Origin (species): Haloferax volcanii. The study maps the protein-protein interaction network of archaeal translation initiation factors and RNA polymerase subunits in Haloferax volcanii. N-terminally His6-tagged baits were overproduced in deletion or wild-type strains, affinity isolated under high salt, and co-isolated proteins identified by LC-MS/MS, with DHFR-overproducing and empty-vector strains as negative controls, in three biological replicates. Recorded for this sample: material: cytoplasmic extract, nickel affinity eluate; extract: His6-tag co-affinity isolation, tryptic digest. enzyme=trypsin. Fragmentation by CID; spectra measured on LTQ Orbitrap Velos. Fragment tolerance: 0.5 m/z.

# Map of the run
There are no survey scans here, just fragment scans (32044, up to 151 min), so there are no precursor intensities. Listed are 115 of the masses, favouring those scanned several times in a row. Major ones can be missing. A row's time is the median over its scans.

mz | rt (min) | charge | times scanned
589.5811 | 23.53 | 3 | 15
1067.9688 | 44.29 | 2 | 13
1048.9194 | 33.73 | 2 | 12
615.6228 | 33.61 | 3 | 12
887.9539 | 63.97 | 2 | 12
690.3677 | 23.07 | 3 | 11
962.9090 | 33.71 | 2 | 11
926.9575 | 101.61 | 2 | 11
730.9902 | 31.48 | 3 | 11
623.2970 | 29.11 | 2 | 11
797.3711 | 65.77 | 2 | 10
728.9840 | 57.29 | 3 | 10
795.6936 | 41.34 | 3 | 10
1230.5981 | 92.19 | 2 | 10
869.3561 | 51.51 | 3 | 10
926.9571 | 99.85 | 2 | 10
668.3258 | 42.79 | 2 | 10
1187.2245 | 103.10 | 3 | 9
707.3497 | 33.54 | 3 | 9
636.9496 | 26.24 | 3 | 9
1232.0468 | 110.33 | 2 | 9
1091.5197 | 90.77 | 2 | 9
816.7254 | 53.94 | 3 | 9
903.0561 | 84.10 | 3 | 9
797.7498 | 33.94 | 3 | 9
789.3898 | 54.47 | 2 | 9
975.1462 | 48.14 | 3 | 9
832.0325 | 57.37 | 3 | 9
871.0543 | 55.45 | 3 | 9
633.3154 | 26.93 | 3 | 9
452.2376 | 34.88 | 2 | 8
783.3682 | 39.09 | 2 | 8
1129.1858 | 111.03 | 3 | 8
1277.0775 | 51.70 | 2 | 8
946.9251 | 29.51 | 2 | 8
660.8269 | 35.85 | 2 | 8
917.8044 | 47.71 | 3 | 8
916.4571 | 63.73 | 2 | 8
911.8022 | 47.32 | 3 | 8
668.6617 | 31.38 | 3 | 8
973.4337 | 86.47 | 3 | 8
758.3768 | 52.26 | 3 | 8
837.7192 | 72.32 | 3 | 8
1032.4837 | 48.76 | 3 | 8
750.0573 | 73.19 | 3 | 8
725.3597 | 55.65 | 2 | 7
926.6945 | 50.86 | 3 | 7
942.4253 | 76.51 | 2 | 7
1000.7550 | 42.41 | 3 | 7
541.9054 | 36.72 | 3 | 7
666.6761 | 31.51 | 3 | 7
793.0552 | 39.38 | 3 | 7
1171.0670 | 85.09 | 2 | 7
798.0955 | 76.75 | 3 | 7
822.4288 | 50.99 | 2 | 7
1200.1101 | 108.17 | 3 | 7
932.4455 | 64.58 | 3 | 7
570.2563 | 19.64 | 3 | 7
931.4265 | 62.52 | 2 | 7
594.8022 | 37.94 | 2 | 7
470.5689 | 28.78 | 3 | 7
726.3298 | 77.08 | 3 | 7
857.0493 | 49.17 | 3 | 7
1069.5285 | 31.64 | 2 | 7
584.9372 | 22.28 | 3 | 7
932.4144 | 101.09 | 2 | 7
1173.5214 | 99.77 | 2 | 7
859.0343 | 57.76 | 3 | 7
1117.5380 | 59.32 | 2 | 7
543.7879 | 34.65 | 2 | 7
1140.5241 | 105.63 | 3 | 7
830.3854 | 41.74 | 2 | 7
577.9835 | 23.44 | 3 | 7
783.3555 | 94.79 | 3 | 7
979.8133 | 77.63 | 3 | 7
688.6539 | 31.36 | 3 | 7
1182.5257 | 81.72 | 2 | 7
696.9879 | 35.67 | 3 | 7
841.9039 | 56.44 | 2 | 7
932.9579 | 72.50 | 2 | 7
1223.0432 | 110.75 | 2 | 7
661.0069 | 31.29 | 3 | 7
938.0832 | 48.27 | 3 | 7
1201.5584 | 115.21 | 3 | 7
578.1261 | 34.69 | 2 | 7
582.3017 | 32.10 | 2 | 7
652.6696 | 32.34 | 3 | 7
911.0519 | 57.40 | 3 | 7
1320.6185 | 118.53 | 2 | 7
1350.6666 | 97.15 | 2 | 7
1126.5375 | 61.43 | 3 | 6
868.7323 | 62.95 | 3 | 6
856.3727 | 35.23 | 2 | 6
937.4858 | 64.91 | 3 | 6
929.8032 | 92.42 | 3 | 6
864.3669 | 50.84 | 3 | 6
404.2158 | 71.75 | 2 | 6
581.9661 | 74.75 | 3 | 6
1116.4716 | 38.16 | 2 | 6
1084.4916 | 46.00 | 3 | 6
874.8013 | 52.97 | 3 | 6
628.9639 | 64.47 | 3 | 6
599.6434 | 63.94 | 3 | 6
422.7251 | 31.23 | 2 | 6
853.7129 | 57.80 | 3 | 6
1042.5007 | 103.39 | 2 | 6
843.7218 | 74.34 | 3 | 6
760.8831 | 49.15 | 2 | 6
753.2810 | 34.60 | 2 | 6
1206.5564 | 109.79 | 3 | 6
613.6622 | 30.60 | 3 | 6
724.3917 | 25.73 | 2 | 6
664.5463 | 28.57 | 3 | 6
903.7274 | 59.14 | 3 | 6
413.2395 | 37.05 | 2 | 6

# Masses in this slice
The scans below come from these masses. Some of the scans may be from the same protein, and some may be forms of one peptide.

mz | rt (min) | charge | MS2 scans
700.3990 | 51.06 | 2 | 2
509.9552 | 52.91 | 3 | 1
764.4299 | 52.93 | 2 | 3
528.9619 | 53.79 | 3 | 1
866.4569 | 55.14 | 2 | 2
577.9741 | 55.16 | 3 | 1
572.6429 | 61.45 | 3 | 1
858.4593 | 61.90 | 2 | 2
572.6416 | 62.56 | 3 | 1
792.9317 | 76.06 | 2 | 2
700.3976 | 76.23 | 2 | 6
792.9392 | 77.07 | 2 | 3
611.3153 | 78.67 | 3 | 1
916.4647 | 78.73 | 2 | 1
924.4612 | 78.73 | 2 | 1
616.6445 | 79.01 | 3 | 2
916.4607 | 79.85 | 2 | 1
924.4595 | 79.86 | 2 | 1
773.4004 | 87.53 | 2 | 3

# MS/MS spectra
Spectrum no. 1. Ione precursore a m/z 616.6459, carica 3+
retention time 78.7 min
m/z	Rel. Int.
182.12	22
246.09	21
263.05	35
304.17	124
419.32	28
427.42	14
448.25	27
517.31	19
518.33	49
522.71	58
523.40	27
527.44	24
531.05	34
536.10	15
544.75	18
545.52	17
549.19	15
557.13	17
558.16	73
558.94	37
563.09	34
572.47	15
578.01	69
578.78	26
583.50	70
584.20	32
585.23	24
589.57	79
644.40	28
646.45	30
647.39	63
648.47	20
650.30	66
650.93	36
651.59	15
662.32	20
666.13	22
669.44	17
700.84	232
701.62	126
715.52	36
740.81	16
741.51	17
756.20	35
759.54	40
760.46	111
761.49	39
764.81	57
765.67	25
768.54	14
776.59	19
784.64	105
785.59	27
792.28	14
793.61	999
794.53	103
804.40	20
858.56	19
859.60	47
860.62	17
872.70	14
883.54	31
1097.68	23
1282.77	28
Putative peptide: DM(+15.99)GQTIAAGKVLEVN(+0.98)ER, probability 99%
Protein: Elongation factor 1-alpha (tuf, A0A6C0USX6)
Fragment annotation: y2+ 304.17, y3+ 419.32, y4+ 518.33, y5+ 647.39, y6+ 760.46, y7+ 859.60, y13++ 700.84, y15++ 793.61, b2+ 263.05, b4+ 448.25, b6+ 662.32, b8+ 804.40, b13++ 666.13, y10-H2O+ 1097.68, y12-NH3+ 1282.77, y15-H2O++ 784.64, b6-H2O+ 644.40, y5+ isotope 648.47, y6+ isotope 761.49, y7+ isotope 860.62

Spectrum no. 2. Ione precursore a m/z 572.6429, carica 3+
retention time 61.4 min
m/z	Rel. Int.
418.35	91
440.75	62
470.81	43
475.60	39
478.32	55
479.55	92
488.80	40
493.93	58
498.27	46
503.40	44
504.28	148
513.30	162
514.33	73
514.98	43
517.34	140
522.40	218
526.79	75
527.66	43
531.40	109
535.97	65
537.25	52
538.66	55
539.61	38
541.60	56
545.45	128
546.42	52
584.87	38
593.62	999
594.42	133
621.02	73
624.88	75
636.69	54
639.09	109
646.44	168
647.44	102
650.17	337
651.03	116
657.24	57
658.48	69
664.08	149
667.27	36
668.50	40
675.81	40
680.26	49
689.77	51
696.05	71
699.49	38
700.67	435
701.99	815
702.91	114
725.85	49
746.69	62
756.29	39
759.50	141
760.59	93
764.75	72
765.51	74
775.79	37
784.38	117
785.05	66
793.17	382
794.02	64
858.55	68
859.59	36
Putative peptide: MGQTIAAGKVLEVNER, probability 99%
Protein: Elongation factor 1-alpha (tuf, A0A6C0USX6)
Fragment annotation: y3+ 418.35, y4+ 517.34, y5+ 646.44, y6+ 759.50, y8++ 493.93, y9++ 522.40, y11++ 593.62, y13++ 700.67, y15++ 793.17, b5+ 531.40, b10++ 479.55, b5-H2O+ or y9-H2O++ 513.30, y12++ or b13++ 650.17

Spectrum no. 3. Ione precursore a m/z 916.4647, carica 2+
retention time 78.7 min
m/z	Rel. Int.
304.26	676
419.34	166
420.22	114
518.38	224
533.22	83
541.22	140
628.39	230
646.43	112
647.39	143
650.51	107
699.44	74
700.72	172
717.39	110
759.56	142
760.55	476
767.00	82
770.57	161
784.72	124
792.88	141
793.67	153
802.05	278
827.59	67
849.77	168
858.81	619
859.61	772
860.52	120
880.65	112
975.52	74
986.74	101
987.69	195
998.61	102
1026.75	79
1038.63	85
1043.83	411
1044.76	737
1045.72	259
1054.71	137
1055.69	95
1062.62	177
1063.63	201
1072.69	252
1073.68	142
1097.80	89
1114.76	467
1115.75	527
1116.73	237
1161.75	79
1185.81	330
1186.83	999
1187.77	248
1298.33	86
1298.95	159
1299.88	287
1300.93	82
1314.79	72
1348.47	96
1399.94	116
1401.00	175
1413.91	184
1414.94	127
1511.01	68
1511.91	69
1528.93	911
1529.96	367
Compared with scan 1, this peptide measures about 16.00 Da lighter. The peaks in common include scan 1's y3+, y4+, y5+, y6+, y7+ and y15++. Moved by the same mass: scan 1's b6+ to 646.43.
Putative peptide: DMGQTIAAGKVLEVN(+0.98)ER, probability 98%
Protein: Elongation factor 1-alpha (tuf, A0A6C0USX6)
Fragment annotation: y3+ 419.34, y4+ 518.38, y5+ 647.39, y6+ 760.55, y7+ 859.61, y8+ 987.69, y9+ 1044.76, y10+ 1115.75, y11+ 1186.83, y12+ 1299.88, y12++ 650.51, y13+ 1401.00, y15++ 793.67, b5+ 533.22, b6+ 646.43, b7+ 717.39, b11+ 1072.69, b12+ 1185.81, b13+ 1314.79, b14+ 1413.91, y9-H2O+ 1026.75, y15-H2O++ 784.72, b6-H2O+ 628.39, b7-H2O+ 699.44, b8-H2O+ 770.57, b9-H2O+ 827.59, b11-H2O+ 1054.71, b3+ or y2+ 304.26, y14+ or b15+ 1528.93, y7+ isotope 860.52, y9+ isotope 1045.72, b11+ isotope 1073.68, y10+ isotope 1116.73, y11+ isotope 1187.77, y12+ isotope 1300.93, b14+ isotope 1414.94

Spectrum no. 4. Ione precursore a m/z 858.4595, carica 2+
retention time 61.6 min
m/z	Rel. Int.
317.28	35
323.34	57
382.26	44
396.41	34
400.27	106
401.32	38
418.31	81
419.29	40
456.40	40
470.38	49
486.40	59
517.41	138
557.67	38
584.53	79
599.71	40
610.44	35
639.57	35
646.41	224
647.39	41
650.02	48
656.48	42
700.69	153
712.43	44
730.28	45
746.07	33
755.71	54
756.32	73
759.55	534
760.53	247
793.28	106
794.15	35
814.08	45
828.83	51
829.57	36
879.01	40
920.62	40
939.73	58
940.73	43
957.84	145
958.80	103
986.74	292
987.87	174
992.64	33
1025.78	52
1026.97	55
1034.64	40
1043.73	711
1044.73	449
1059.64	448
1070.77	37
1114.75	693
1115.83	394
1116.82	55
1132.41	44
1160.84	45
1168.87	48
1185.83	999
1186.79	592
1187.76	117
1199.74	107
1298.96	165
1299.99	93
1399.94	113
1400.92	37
The same neutral mass as scan 2, at another charge and at about the same time. Recurring here: that scan's y4+, y5+, y6+, y13++ and y15++.
Putative peptide: MGQTIAAGKVLEVNER, probability 99%
Protein: Elongation factor 1-alpha (tuf, A0A6C0USX6)
Fragment annotation: y4+ 517.41, y5+ 646.41, y6+ 759.55, y8+ 986.74, y9+ 1043.73, y10+ 1114.75, y11+ 1185.83, y12+ 1298.96, y13+ 1399.94, y13++ 700.69, y15++ 793.28, b3+ 317.28, b10+ 957.84, b11+ 1070.77, b12+ 1199.74, y9-H2O+ 1025.78, b4-H2O+ 400.27, b7-NH3+ 656.48, b8-H2O+ 712.43, b10-H2O+ 939.73, y3+ or b4+ 418.31, y5+ isotope 647.39, y6+ isotope 760.53, b10+ isotope 958.80, y8+ isotope 987.87, y9+ isotope 1044.73, y10+ isotope 1115.83, y11+ isotope 1186.79, y12+ isotope 1299.99, y13+ isotope 1400.92

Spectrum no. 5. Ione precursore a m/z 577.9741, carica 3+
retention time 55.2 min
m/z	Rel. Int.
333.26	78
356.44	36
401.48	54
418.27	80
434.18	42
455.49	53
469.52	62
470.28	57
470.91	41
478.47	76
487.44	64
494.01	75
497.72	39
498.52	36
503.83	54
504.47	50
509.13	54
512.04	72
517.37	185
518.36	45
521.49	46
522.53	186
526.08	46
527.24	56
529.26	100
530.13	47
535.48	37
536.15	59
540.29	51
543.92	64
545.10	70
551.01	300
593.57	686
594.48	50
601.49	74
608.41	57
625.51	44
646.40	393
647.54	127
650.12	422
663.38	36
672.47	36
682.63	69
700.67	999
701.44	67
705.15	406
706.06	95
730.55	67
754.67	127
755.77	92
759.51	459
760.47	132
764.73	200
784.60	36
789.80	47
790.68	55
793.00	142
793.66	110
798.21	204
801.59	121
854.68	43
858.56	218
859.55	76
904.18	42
Against scan 2, this peptide measures about 15.99 Da heavier. The peaks in common include that scan's y4+, y5+, y6+, y8++, y9++, y11++, y13++ and y15++.
Putative peptide: M(+15.99)GQTIAAGKVLEVNER, probability 99%
Protein: Elongation factor 1-alpha (tuf, A0A6C0USX6)
Fragment annotation: y3+ 418.27, y4+ 517.37, y5+ 646.40, y6+ 759.51, y7+ 858.56, y8++ 494.01, y9++ 522.53, y11++ 593.57, y12++ 650.12, y13++ 700.67, y14++ 764.73, y15++ 793.00, b3+ 333.26, b4+ 434.18, b11++ 543.92, b12++ 608.41, b5-H2O+ or y15+++ 529.26, y4+ isotope 518.36, y5+ isotope 647.54, y6+ isotope 760.47, y7+ isotope 859.55

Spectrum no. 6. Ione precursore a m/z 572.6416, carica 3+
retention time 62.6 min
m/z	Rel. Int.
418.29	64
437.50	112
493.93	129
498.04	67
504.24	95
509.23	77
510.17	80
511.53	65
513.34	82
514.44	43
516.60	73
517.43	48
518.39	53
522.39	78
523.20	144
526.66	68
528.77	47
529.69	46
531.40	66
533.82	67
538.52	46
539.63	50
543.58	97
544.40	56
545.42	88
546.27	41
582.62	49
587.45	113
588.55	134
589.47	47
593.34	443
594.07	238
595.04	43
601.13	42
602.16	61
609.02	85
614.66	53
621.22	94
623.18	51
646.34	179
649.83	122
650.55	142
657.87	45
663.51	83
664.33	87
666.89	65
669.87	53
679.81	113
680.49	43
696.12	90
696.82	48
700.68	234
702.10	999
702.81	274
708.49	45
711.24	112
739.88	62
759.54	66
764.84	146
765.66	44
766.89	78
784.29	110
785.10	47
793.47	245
Same neutral mass as scan 4, in a different charge state. Shared peaks include scan 4's y5+, y6+ and y13++.
Putative peptide: MGQTIAAGKVLEVNER, probability 99%
Protein: Elongation factor 1-alpha (tuf, A0A6C0USX6)
Fragment annotation: y5+ 646.34, y6+ 759.54, y8++ 493.93, y11++ 593.34, y13++ 700.68, b5+ 531.40, b5-H2O+ or y9-H2O++ 513.34, y12++ or b13++ 649.83

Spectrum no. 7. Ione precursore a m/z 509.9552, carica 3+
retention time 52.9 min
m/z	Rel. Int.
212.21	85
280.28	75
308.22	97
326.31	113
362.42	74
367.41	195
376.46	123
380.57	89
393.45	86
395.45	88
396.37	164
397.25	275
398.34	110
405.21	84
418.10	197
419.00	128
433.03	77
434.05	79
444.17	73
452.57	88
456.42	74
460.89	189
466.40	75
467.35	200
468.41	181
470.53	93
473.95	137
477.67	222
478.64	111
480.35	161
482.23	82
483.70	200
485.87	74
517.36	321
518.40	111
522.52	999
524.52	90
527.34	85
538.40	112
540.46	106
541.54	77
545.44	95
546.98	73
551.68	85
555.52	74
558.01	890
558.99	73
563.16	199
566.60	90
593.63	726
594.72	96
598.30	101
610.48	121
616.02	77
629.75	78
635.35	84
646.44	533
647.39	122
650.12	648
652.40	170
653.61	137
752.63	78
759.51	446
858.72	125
Against scan 6, this peptide measures about 188.06 Da lighter. Shared peaks include scan 6's y5+, y6+ and y11++.
Putative peptide: QTIAAGKVLEVNER, probability 99%
Protein: Elongation factor 1-alpha (tuf, A0A6C0USX6)
Fragment annotation: y4+ 517.36, y5+ 646.44, y6+ 759.51, y9++ 522.52, y10++ 558.01, y11++ 593.63, y12++ 650.12, b2-H2O+ 212.21, b4-NH3+ 397.25, b8-H2O++ 376.46, b11-H2O++ 546.98, b5-H2O+ or y13+++ 467.35, y4+ isotope 518.40, y5+ isotope 647.39

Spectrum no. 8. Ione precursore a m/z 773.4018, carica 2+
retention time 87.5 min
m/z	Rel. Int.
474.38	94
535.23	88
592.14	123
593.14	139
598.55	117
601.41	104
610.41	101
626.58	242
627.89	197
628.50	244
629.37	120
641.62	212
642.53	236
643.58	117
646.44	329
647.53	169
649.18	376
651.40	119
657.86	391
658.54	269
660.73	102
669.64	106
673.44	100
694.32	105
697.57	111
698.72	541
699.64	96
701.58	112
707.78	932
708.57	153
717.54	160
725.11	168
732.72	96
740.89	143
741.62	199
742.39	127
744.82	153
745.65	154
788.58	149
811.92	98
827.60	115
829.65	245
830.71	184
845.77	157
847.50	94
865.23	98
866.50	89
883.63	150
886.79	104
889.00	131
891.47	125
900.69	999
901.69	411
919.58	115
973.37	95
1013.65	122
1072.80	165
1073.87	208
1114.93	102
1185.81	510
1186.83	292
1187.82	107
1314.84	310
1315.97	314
Against scan 3, the neutral mass is about 286.13 Da lighter. Recurring here: that scan's b6+, b7+, b11+, b12+ and b13+. Shifted by that mass: scan 3's y6+ to 474.38 (y4+ here), y8+ to 701.58 (y6+ here), y10+ to 829.65 (y8+ here), y11+ to 900.69 (y9+ here), y12+ to 1013.65 (y10+ here).
Putative peptide: DMGQTIAAGKVLEVN, probability 99%
Protein: Elongation factor 1-alpha (tuf, A0A6C0USX6)
Fragment annotation: y4+ 474.38, y6+ 701.58, y8+ 829.65, y9+ 900.69, y10+ 1013.65, y11+ 1114.93, b6+ 646.44, b7+ 717.54, b8+ 788.58, b11+ 1072.80, b12+ 1185.81, b13+ 1314.84, b14++ 707.78, y7-NH3+ 741.62, y9-NH3+ 883.63, b6-H2O+ 628.50, b9-H2O+ 827.60, b6+ isotope 647.53, y9+ isotope 901.69, b12+ isotope 1186.83, b13+ isotope 1315.97

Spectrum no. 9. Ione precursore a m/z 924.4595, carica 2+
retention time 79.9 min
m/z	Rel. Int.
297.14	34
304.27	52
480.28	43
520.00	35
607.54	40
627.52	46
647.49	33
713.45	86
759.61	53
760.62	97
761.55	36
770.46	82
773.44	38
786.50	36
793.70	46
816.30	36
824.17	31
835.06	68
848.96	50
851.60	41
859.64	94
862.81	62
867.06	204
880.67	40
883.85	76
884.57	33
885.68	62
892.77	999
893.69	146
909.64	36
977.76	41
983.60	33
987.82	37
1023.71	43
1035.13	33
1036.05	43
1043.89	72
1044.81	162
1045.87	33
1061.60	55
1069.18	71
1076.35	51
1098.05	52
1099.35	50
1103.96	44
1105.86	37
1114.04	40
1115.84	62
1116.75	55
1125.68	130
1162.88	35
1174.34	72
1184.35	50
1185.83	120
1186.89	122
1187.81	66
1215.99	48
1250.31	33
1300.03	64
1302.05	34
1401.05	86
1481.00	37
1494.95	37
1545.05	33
Same neutral mass as scan 1, in a different charge state. Recurring here: that scan's y2+, y5+, y6+, y7+ and y15++.
Putative peptide: DM(+15.99)GQTIAAGKVLEVN(+0.98)ER, probability 98%
Protein: Elongation factor 1-alpha (tuf, A0A6C0USX6)
Fragment annotation: y2+ 304.27, y5+ 647.49, y6+ 760.62, y7+ 859.64, y8+ 987.82, y9+ 1044.81, y10+ 1115.84, y11+ 1186.89, y12+ 1300.03, y13+ 1401.05, y15++ 793.70, y16++ 867.06, b15+ 1545.05, b8-H2O+ 786.50, y6+ isotope 761.55, y9+ isotope 1045.87, y10+ isotope 1116.75, y11+ isotope 1187.81

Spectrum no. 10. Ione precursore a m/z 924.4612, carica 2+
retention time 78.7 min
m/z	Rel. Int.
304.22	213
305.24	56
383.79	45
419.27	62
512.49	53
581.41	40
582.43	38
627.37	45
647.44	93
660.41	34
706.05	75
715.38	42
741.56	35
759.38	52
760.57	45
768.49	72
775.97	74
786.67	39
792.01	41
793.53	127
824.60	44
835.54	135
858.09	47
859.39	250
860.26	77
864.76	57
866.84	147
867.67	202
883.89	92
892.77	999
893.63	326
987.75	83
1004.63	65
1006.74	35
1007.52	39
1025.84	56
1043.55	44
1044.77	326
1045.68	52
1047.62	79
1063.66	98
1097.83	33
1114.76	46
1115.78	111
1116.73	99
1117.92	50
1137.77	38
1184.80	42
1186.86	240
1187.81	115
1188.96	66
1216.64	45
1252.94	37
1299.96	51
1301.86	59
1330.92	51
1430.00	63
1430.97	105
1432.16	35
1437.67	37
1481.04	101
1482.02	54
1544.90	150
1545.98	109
The same precursor as scan 9. Shared peaks include that scan's y5+, y7+, y8+, y9+, y10+, y11+, y12+ and y15++.
Putative peptide: DM(+15.99)GQTIAAGKVLEVN(+0.98)ER, probability 99%
Protein: Elongation factor 1-alpha (tuf, A0A6C0USX6)
Fragment annotation: y2+ 304.22, y3+ 419.27, y5+ 647.44, y7+ 859.39, y8+ 987.75, y9+ 1044.77, y10+ 1115.78, y11+ 1186.86, y12+ 1299.96, y15++ 793.53, b13+ 1330.92, b14+ 1430.00, b15+ 1544.90, y10-H2O+ 1097.83, b7-H2O+ 715.38, b8-H2O+ 786.67, b12-NH3+ 1184.80, y7+ isotope 860.26, y9+ isotope 1045.68, y10+ isotope 1116.73, y11+ isotope 1187.81, b15+ isotope 1545.98

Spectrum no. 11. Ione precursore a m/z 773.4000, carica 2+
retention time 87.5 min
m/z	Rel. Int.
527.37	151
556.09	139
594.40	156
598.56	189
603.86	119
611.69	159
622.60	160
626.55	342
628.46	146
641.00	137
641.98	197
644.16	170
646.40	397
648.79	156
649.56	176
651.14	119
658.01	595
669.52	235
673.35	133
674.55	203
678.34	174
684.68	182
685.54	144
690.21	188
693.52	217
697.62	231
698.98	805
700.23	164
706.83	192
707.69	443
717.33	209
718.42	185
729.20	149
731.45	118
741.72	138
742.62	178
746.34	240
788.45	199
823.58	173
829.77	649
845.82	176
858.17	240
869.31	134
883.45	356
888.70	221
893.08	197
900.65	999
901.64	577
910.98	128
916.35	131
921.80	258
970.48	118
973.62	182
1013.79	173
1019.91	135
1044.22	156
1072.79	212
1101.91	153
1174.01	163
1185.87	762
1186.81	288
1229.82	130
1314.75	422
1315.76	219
Same precursor as scan 8 and at about the same time. The peaks in common include scan 8's b8+, b11+, b12+, b13+, b14++, y8+, y9+ and y10+.
Putative peptide: DMGQTIAAGKVLEVN, probability 99%
Protein: Elongation factor 1-alpha (tuf, A0A6C0USX6)
Fragment annotation: y8+ 829.77, y9+ 900.65, y10+ 1013.79, b6+ 646.40, b7+ 717.33, b8+ 788.45, b10+ 973.62, b11+ 1072.79, b12+ 1185.87, b13+ 1314.75, b13++ 658.01, b14++ 707.69, b6-H2O+ 628.46, y9+ isotope 901.64, b12+ isotope 1186.81, b13+ isotope 1315.76

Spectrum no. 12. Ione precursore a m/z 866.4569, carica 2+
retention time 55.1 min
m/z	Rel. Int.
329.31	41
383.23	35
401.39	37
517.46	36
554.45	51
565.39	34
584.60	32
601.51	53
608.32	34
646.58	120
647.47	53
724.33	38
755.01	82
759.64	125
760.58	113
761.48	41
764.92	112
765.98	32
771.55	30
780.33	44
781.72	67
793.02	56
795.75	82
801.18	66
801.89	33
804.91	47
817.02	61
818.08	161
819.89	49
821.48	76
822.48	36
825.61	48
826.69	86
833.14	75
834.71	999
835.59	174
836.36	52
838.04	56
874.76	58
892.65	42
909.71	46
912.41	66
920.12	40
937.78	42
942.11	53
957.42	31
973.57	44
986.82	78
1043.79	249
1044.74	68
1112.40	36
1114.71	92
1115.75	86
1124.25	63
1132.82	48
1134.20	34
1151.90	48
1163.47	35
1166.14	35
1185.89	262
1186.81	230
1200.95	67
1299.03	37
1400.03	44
The same neutral mass as scan 5, at another charge and at about the same time. The peaks in common include scan 5's y4+, y5+, y6+ and y14++.
Putative peptide: M(+15.99)GQTIAAGKVLEVNER, probability 99%
Protein: Elongation factor 1-alpha (tuf, A0A6C0USX6)
Fragment annotation: y4+ 517.46, y5+ 646.58, y6+ 759.64, y8+ 986.82, y9+ 1043.79, y10+ 1114.71, y11+ 1185.89, y12+ 1299.03, y13+ 1400.03, y14++ 764.92, b9+ 874.76, b10+ 973.57, y3-NH3+ 401.39, b6-NH3+ 601.51, y5+ isotope 647.47, y9+ isotope 1044.74, y11+ isotope 1186.81

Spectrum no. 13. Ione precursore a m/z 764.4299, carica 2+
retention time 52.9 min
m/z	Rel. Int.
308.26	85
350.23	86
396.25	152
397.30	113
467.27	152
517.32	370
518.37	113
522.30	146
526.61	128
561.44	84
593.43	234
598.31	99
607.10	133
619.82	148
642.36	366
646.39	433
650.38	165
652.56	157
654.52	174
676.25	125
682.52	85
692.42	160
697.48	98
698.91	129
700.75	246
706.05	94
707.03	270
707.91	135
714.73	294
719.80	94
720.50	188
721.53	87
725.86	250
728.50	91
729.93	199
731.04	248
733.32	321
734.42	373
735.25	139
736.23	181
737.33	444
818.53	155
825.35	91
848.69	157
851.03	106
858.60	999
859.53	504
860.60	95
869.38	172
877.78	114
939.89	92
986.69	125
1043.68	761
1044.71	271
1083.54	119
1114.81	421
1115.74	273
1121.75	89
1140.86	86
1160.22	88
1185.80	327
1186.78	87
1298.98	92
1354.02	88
The same neutral mass as scan 7, in a different charge state and at about the same time. The peaks in common include that scan's y4+, y5+ and y11++.
Putative peptide: QTIAAGKVLEVNER, probability 99%
Protein: Elongation factor 1-alpha (tuf, A0A6C0USX6)
Fragment annotation: y4+ 517.32, y5+ 646.39, y7+ 858.60, y8+ 986.69, y9+ 1043.68, y10+ 1114.81, y11+ 1185.80, y11++ 593.43, y12+ 1298.98, y13++ 700.75, b4-H2O+ 396.25, b5-H2O+ 467.27, b7-H2O+ 652.56, y4+ isotope 518.37, y7+ isotope 859.53, y9+ isotope 1044.71, y10+ isotope 1115.74, y11+ isotope 1186.78

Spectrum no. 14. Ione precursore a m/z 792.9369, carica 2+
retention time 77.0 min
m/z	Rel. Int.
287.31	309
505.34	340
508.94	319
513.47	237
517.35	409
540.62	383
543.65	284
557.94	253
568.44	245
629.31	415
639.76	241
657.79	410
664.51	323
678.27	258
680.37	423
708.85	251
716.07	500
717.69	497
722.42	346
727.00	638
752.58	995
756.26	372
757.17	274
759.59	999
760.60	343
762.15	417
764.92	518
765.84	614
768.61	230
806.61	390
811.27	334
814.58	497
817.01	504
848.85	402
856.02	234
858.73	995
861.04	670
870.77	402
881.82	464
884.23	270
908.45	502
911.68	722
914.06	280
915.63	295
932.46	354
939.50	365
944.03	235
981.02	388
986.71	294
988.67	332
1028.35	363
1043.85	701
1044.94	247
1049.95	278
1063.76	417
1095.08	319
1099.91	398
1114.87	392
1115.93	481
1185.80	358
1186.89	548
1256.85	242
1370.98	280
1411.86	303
Against scan 13, this peptide measures about 57.01 Da heavier. The peaks in common include scan 13's y4+, y7+, y8+, y9+, y10+ and y11+.
Putative peptide: GQTIAAGKVLEVNER, probability 99%
Protein: Elongation factor 1-alpha (tuf, A0A6C0USX6)
Fragment annotation: y4+ 517.35, y6+ 759.59, y7+ 858.73, y8+ 986.71, y9+ 1043.85, y10+ 1114.87, y10++ 557.94, y11+ 1185.80, y14++ 764.92, b3+ 287.31, y9-H2O++ 513.47, y6+ isotope 760.60, y9+ isotope 1044.94

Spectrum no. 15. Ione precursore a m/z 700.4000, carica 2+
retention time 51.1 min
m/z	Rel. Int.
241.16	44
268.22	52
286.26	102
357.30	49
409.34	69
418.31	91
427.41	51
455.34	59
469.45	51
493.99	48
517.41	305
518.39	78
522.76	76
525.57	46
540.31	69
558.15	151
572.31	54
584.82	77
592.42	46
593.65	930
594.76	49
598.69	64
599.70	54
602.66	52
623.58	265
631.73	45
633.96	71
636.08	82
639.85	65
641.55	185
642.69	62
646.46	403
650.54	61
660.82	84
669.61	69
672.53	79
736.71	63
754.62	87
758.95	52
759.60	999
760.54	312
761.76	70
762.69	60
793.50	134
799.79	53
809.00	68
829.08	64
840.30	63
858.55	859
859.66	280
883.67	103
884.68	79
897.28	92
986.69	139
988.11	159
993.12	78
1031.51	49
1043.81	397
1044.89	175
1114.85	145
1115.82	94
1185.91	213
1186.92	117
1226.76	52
Compared with scan 7, the neutral mass is about 128.06 Da lighter. Recurring here: that scan's y4+, y5+, y6+, y10++ and y11++.
Putative peptide: TIAAGKVLEVNER, probability 99%
Protein: Elongation factor 1-alpha (tuf, A0A6C0USX6)
Fragment annotation: y3+ 418.31, y4+ 517.41, y5+ 646.46, y6+ 759.60, y7+ 858.55, y8+ 986.69, y8++ 493.99, y9+ 1043.81, y10+ 1114.85, y10++ 558.15, y11+ 1185.91, y11++ 593.65, b4+ 357.30, b7+ 641.55, b8+ 754.62, b9+ 883.67, b3-H2O+ 268.22, b6-NH3+ 525.57, b7-H2O+ 623.58, b8-H2O+ 736.71, b3+ or y2-H2O+ 286.26, y4+ isotope 518.39, b7+ isotope 642.69, y6+ isotope 760.54, y7+ isotope 859.66, y9+ isotope 1044.89, y10+ isotope 1115.82, y11+ isotope 1186.92

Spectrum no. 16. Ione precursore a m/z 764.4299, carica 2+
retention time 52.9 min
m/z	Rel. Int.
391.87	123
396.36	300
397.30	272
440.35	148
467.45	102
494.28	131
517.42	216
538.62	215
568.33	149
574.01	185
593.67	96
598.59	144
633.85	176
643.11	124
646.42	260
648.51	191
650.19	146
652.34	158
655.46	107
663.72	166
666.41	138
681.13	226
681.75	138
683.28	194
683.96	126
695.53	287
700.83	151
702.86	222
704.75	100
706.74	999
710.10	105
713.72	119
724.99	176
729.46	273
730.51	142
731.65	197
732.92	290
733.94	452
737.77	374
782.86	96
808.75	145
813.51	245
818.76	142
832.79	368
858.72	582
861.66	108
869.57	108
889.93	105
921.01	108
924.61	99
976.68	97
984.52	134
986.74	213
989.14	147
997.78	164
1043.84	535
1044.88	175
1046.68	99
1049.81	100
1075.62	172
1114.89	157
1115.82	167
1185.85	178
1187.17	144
The same precursor as scan 13 and at about the same time. Shared peaks include that scan's y4+, y5+, y7+, y8+, y9+, y10+, y11+ and y11++.
Putative peptide: QTIAAGKVLEVNER, probability 99%
Protein: Elongation factor 1-alpha (tuf, A0A6C0USX6)
Fragment annotation: y4+ 517.42, y5+ 646.42, y7+ 858.72, y8+ 986.74, y9+ 1043.84, y10+ 1114.89, y11+ 1185.85, y11++ 593.67, y12++ 650.19, b4-H2O+ 396.36, b5-H2O+ 467.45, y9+ isotope 1044.88

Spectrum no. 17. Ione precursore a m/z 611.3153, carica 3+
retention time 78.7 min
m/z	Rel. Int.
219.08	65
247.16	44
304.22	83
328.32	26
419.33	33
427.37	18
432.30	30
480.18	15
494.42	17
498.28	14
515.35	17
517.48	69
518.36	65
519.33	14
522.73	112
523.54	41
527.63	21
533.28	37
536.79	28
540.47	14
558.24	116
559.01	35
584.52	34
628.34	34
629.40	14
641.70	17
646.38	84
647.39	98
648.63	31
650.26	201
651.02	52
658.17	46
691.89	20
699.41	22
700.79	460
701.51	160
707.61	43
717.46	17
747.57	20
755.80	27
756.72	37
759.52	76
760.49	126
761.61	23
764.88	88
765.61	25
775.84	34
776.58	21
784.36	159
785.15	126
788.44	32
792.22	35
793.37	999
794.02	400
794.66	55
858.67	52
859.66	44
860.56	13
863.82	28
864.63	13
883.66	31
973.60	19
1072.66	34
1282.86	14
Same neutral mass as scan 3, at another charge and at about the same time. Shared peaks include that scan's b5+, b6+, b11+, y3+, y5+, y6+, y12++ and y15++.
Putative peptide: DMGQTIAAGKVLEVN(+0.98)ER, probability 98%
Protein: Elongation factor 1-alpha (tuf, A0A6C0USX6)
Fragment annotation: y3+ 419.33, y5+ 647.39, y6+ 760.49, y9++ 522.73, y10++ 558.24, y12++ 650.26, y13++ 700.79, y15++ 793.37, b2+ 247.16, b4+ 432.30, b5+ 533.28, b6+ 646.38, b8+ 788.44, b10+ 973.60, b11+ 1072.66, b11++ 536.79, b13++ 658.17, b14++ 707.61, b6-H2O+ 628.34, b7-H2O+ 699.41, b12-H2O++ 584.52, a2+ 219.08, y2+ or b3+ 304.22, b15++ or y14++ 764.88, b6-H2O+ isotope 629.40, y6+ isotope 761.61

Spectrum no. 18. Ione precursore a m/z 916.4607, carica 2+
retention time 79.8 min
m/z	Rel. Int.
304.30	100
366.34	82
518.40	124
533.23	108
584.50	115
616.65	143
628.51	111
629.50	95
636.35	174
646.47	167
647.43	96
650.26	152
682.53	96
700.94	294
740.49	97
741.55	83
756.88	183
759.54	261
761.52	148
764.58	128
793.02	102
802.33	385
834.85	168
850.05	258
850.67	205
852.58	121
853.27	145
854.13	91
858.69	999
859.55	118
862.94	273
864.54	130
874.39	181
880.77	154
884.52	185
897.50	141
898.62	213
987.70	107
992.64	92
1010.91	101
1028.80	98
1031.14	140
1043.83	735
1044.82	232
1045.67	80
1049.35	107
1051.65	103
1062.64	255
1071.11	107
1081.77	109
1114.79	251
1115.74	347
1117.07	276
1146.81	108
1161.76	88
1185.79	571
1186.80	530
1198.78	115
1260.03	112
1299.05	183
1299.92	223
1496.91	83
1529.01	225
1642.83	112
The same precursor as scan 3. Recurring here: scan 3's b6+, b12+, y4+, y5+, y8+, y10+, y11+ and y12+.
Putative peptide: DMGQTIAAGKVLEVN(+0.98)ER, probability 95%
Protein: Elongation factor 1-alpha (tuf, A0A6C0USX6)
Fragment annotation: y4+ 518.40, y5+ 647.43, y8+ 987.70, y10+ 1115.74, y11+ 1186.80, y12+ 1299.92, y14+ 1529.01, b5+ 533.23, b6+ 646.47, b12+ 1185.79, b6-H2O+ 628.51, b3+ or y2+ 304.30

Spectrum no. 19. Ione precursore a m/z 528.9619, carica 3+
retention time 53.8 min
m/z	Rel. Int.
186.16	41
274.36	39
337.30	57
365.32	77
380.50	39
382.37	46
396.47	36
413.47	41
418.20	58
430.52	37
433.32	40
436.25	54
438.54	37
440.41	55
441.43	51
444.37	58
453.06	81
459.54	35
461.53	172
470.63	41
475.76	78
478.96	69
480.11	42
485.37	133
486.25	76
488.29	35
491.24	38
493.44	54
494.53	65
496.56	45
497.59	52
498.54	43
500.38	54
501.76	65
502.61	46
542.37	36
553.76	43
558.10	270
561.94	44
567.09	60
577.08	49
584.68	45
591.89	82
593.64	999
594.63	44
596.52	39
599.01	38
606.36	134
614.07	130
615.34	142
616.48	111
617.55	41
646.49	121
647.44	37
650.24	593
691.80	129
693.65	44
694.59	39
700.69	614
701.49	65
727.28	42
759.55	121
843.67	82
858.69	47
The same neutral mass as scan 14, at another charge, but 23 min earlier. Shared peaks include scan 14's y6+, y7+ and y10++.
Putative peptide: GQTIAAGKVLEVNER, probability 99%
Protein: Elongation factor 1-alpha (tuf, A0A6C0USX6)
Fragment annotation: y3+ 418.20, y5+ 646.49, y6+ 759.55, y7+ 858.69, y10++ 558.10, y11++ 593.64, y12++ 650.24, y13++ 700.69, b2+ 186.16, b6+ 542.37, b10-H2O++ or y13-H2O+++ 461.53, y5+ isotope 647.44

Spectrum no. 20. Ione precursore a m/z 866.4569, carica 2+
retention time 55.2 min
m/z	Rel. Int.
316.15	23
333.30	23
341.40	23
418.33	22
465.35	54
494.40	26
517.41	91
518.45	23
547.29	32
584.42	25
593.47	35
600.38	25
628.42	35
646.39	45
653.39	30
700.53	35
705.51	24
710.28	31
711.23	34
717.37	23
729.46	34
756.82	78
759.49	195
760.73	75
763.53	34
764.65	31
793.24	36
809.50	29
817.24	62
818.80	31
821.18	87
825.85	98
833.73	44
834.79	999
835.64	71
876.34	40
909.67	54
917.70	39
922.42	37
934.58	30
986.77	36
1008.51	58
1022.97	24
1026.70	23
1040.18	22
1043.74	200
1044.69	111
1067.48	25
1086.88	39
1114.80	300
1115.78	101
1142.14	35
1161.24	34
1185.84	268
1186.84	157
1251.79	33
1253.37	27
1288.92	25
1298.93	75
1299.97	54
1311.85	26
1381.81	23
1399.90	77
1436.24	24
Same precursor as scan 12 and at about the same time. Recurring here: that scan's y5+, y6+, y8+, y9+, y10+, y11+, y12+ and y13+.
Putative peptide: M(+15.99)GQTIAAGKVLEVNER, probability 99%
Protein: Elongation factor 1-alpha (tuf, A0A6C0USX6)
Fragment annotation: y3+ 418.33, y4+ 517.41, y5+ 646.39, y6+ 759.49, y8+ 986.77, y9+ 1043.74, y10+ 1114.80, y11+ 1185.84, y11++ 593.47, y12+ 1298.93, y13+ 1399.90, y13++ 700.53, b3+ 333.30, b5+ 547.29, y5-H2O+ 628.42, y9-NH3+ 1026.70, y13-H2O+ 1381.81, b3-NH3+ 316.15, b6-H2O+ 600.38, b8-NH3+ 729.46, y4+ isotope 518.45, y9+ isotope 1044.69, y10+ isotope 1115.78, y11+ isotope 1186.84, y12+ isotope 1299.97

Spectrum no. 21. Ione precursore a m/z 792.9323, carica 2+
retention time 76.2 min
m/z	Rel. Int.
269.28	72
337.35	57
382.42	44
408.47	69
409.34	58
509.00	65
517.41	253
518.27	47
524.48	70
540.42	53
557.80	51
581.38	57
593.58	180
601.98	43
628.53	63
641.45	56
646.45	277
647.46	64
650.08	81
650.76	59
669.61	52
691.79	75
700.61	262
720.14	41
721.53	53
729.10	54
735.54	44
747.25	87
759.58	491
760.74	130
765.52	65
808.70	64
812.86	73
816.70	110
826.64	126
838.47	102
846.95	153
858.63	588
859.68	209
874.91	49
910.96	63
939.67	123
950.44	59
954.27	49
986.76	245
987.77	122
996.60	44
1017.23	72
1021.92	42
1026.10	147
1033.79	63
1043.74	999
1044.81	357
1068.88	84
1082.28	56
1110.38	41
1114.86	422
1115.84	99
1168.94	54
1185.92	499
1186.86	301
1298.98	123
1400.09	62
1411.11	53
The same precursor as scan 14. Recurring here: scan 14's y4+, y6+, y7+, y8+, y9+, y10+ and y11+.
Putative peptide: GQTIAAGKVLEVNER, probability 90%
Protein: Elongation factor 1-alpha (tuf, A0A6C0USX6)
Fragment annotation: y4+ 517.41, y5+ 646.45, y6+ 759.58, y7+ 858.63, y8+ 986.76, y9+ 1043.74, y10+ 1114.86, y11+ 1185.92, y11++ 593.58, y12+ 1298.98, y12++ 650.08, y13+ 1400.09, y13++ 700.61, b9+ 826.64, b10+ 939.67, b11+ 1068.88, y5-H2O+ 628.53, b3-H2O+ 269.28, b4-H2O+ 382.42, b6-H2O+ 524.48, b7-H2O+ 581.38, b9-H2O+ 808.70, y4+ isotope 518.27, y5+ isotope 647.46, y6+ isotope 760.74, y7+ isotope 859.68, y8+ isotope 987.77, y9+ isotope 1044.81, y10+ isotope 1115.84, y11+ isotope 1186.86

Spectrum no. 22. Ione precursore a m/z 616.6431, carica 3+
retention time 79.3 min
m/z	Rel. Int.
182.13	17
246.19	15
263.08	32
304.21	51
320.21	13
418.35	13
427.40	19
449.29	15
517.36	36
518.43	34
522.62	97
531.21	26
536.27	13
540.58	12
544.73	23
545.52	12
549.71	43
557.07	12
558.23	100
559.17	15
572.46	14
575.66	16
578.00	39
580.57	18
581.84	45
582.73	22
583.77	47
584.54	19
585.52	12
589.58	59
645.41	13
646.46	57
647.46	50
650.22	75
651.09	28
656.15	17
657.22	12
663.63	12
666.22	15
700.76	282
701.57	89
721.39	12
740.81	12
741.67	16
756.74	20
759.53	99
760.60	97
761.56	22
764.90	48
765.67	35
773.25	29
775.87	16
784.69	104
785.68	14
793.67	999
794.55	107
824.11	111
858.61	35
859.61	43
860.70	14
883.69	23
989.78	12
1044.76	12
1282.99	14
Same neutral mass as scan 10, at another charge. Shared peaks include that scan's y2+, y7+ and y15++.
Putative peptide: DM(+15.99)GQTIAAGKVLEVN(+0.98)ER, probability 55%; or DM(+15.99)GQ(+0.98)TIAAGKVLEVNER, probability 15%; or something unlisted, probability 30%
The site of the modification is ambiguous.
Protein: Elongation factor 1-alpha (tuf, A0A6C0USX6), if the peptide is right
Fragment annotation (top candidate): y2+ 304.21, y7+ 859.61, y9++ 522.62, y10++ 558.23, y13++ 700.76, y15++ 793.67, b2+ 263.08, b15++ 773.25, y15-H2O++ 784.69, y7+ isotope 860.70

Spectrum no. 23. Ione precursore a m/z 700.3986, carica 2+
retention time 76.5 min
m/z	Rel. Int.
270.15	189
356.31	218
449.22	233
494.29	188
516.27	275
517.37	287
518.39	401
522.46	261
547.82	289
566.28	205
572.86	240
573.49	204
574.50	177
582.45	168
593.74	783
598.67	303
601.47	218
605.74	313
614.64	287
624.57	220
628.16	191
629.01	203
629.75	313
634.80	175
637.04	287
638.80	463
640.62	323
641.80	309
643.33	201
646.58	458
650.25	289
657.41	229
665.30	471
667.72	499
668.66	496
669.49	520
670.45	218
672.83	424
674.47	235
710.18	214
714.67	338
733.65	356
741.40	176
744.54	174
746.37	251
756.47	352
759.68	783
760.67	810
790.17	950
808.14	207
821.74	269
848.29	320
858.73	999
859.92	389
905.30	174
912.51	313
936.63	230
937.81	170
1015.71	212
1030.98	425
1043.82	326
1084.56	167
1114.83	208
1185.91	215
Same precursor as scan 15, but 25 min later. Recurring here: that scan's y4+, y5+, y6+, y7+, y9+, y10+, y11+ and y11++.
Putative peptide: TIAAGKVLEVNER, probability 99%
Protein: Elongation factor 1-alpha (tuf, A0A6C0USX6)
Fragment annotation: y4+ 517.37, y5+ 646.58, y6+ 759.68, y7+ 858.73, y9+ 1043.82, y9++ 522.46, y10+ 1114.83, y11+ 1185.91, y11++ 593.74, y12++ 650.25, b7-NH3+ 624.57, y7+ isotope 859.92

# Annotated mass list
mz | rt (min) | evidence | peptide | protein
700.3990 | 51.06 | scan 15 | TIAAGKVLEVNER | tuf
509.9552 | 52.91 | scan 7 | QTIAAGKVLEVNER | tuf
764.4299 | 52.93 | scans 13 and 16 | QTIAAGKVLEVNER | tuf
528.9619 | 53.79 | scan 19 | GQTIAAGKVLEVNER | tuf
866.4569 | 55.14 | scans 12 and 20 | M(+15.99)GQTIAAGKVLEVNER | tuf
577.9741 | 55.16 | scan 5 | M(+15.99)GQTIAAGKVLEVNER | tuf
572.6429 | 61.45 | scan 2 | MGQTIAAGKVLEVNER | tuf
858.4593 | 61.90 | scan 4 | MGQTIAAGKVLEVNER | tuf
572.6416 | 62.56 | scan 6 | MGQTIAAGKVLEVNER | tuf
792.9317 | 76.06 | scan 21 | GQTIAAGKVLEVNER | tuf
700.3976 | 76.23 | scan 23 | TIAAGKVLEVNER | tuf
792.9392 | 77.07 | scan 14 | GQTIAAGKVLEVNER | tuf
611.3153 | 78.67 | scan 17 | DMGQTIAAGKVLEVN(+0.98)ER | tuf
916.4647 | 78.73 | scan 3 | DMGQTIAAGKVLEVN(+0.98)ER | tuf
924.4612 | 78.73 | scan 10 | DM(+15.99)GQTIAAGKVLEVN(+0.98)ER | tuf
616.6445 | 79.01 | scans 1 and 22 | DM(+15.99)GQTIAAGKVLEVN(+0.98)ER | tuf
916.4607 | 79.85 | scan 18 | DMGQTIAAGKVLEVN(+0.98)ER | tuf
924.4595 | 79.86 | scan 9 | DM(+15.99)GQTIAAGKVLEVN(+0.98)ER | tuf
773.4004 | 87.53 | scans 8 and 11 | DMGQTIAAGKVLEVN | tuf

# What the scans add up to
- Scans 1, 2, 3, 4, 5, 6, 7, 8, 9, 10, 11, 12, 13, 14, 15, 16, 17, 18, 19, 20, 21 and 23: 6 peptides of Elongation factor 1-alpha (tuf, A0A6C0USX6). These scans cover residues 405-421 of its 421 residues. Scan 22 may belong here too.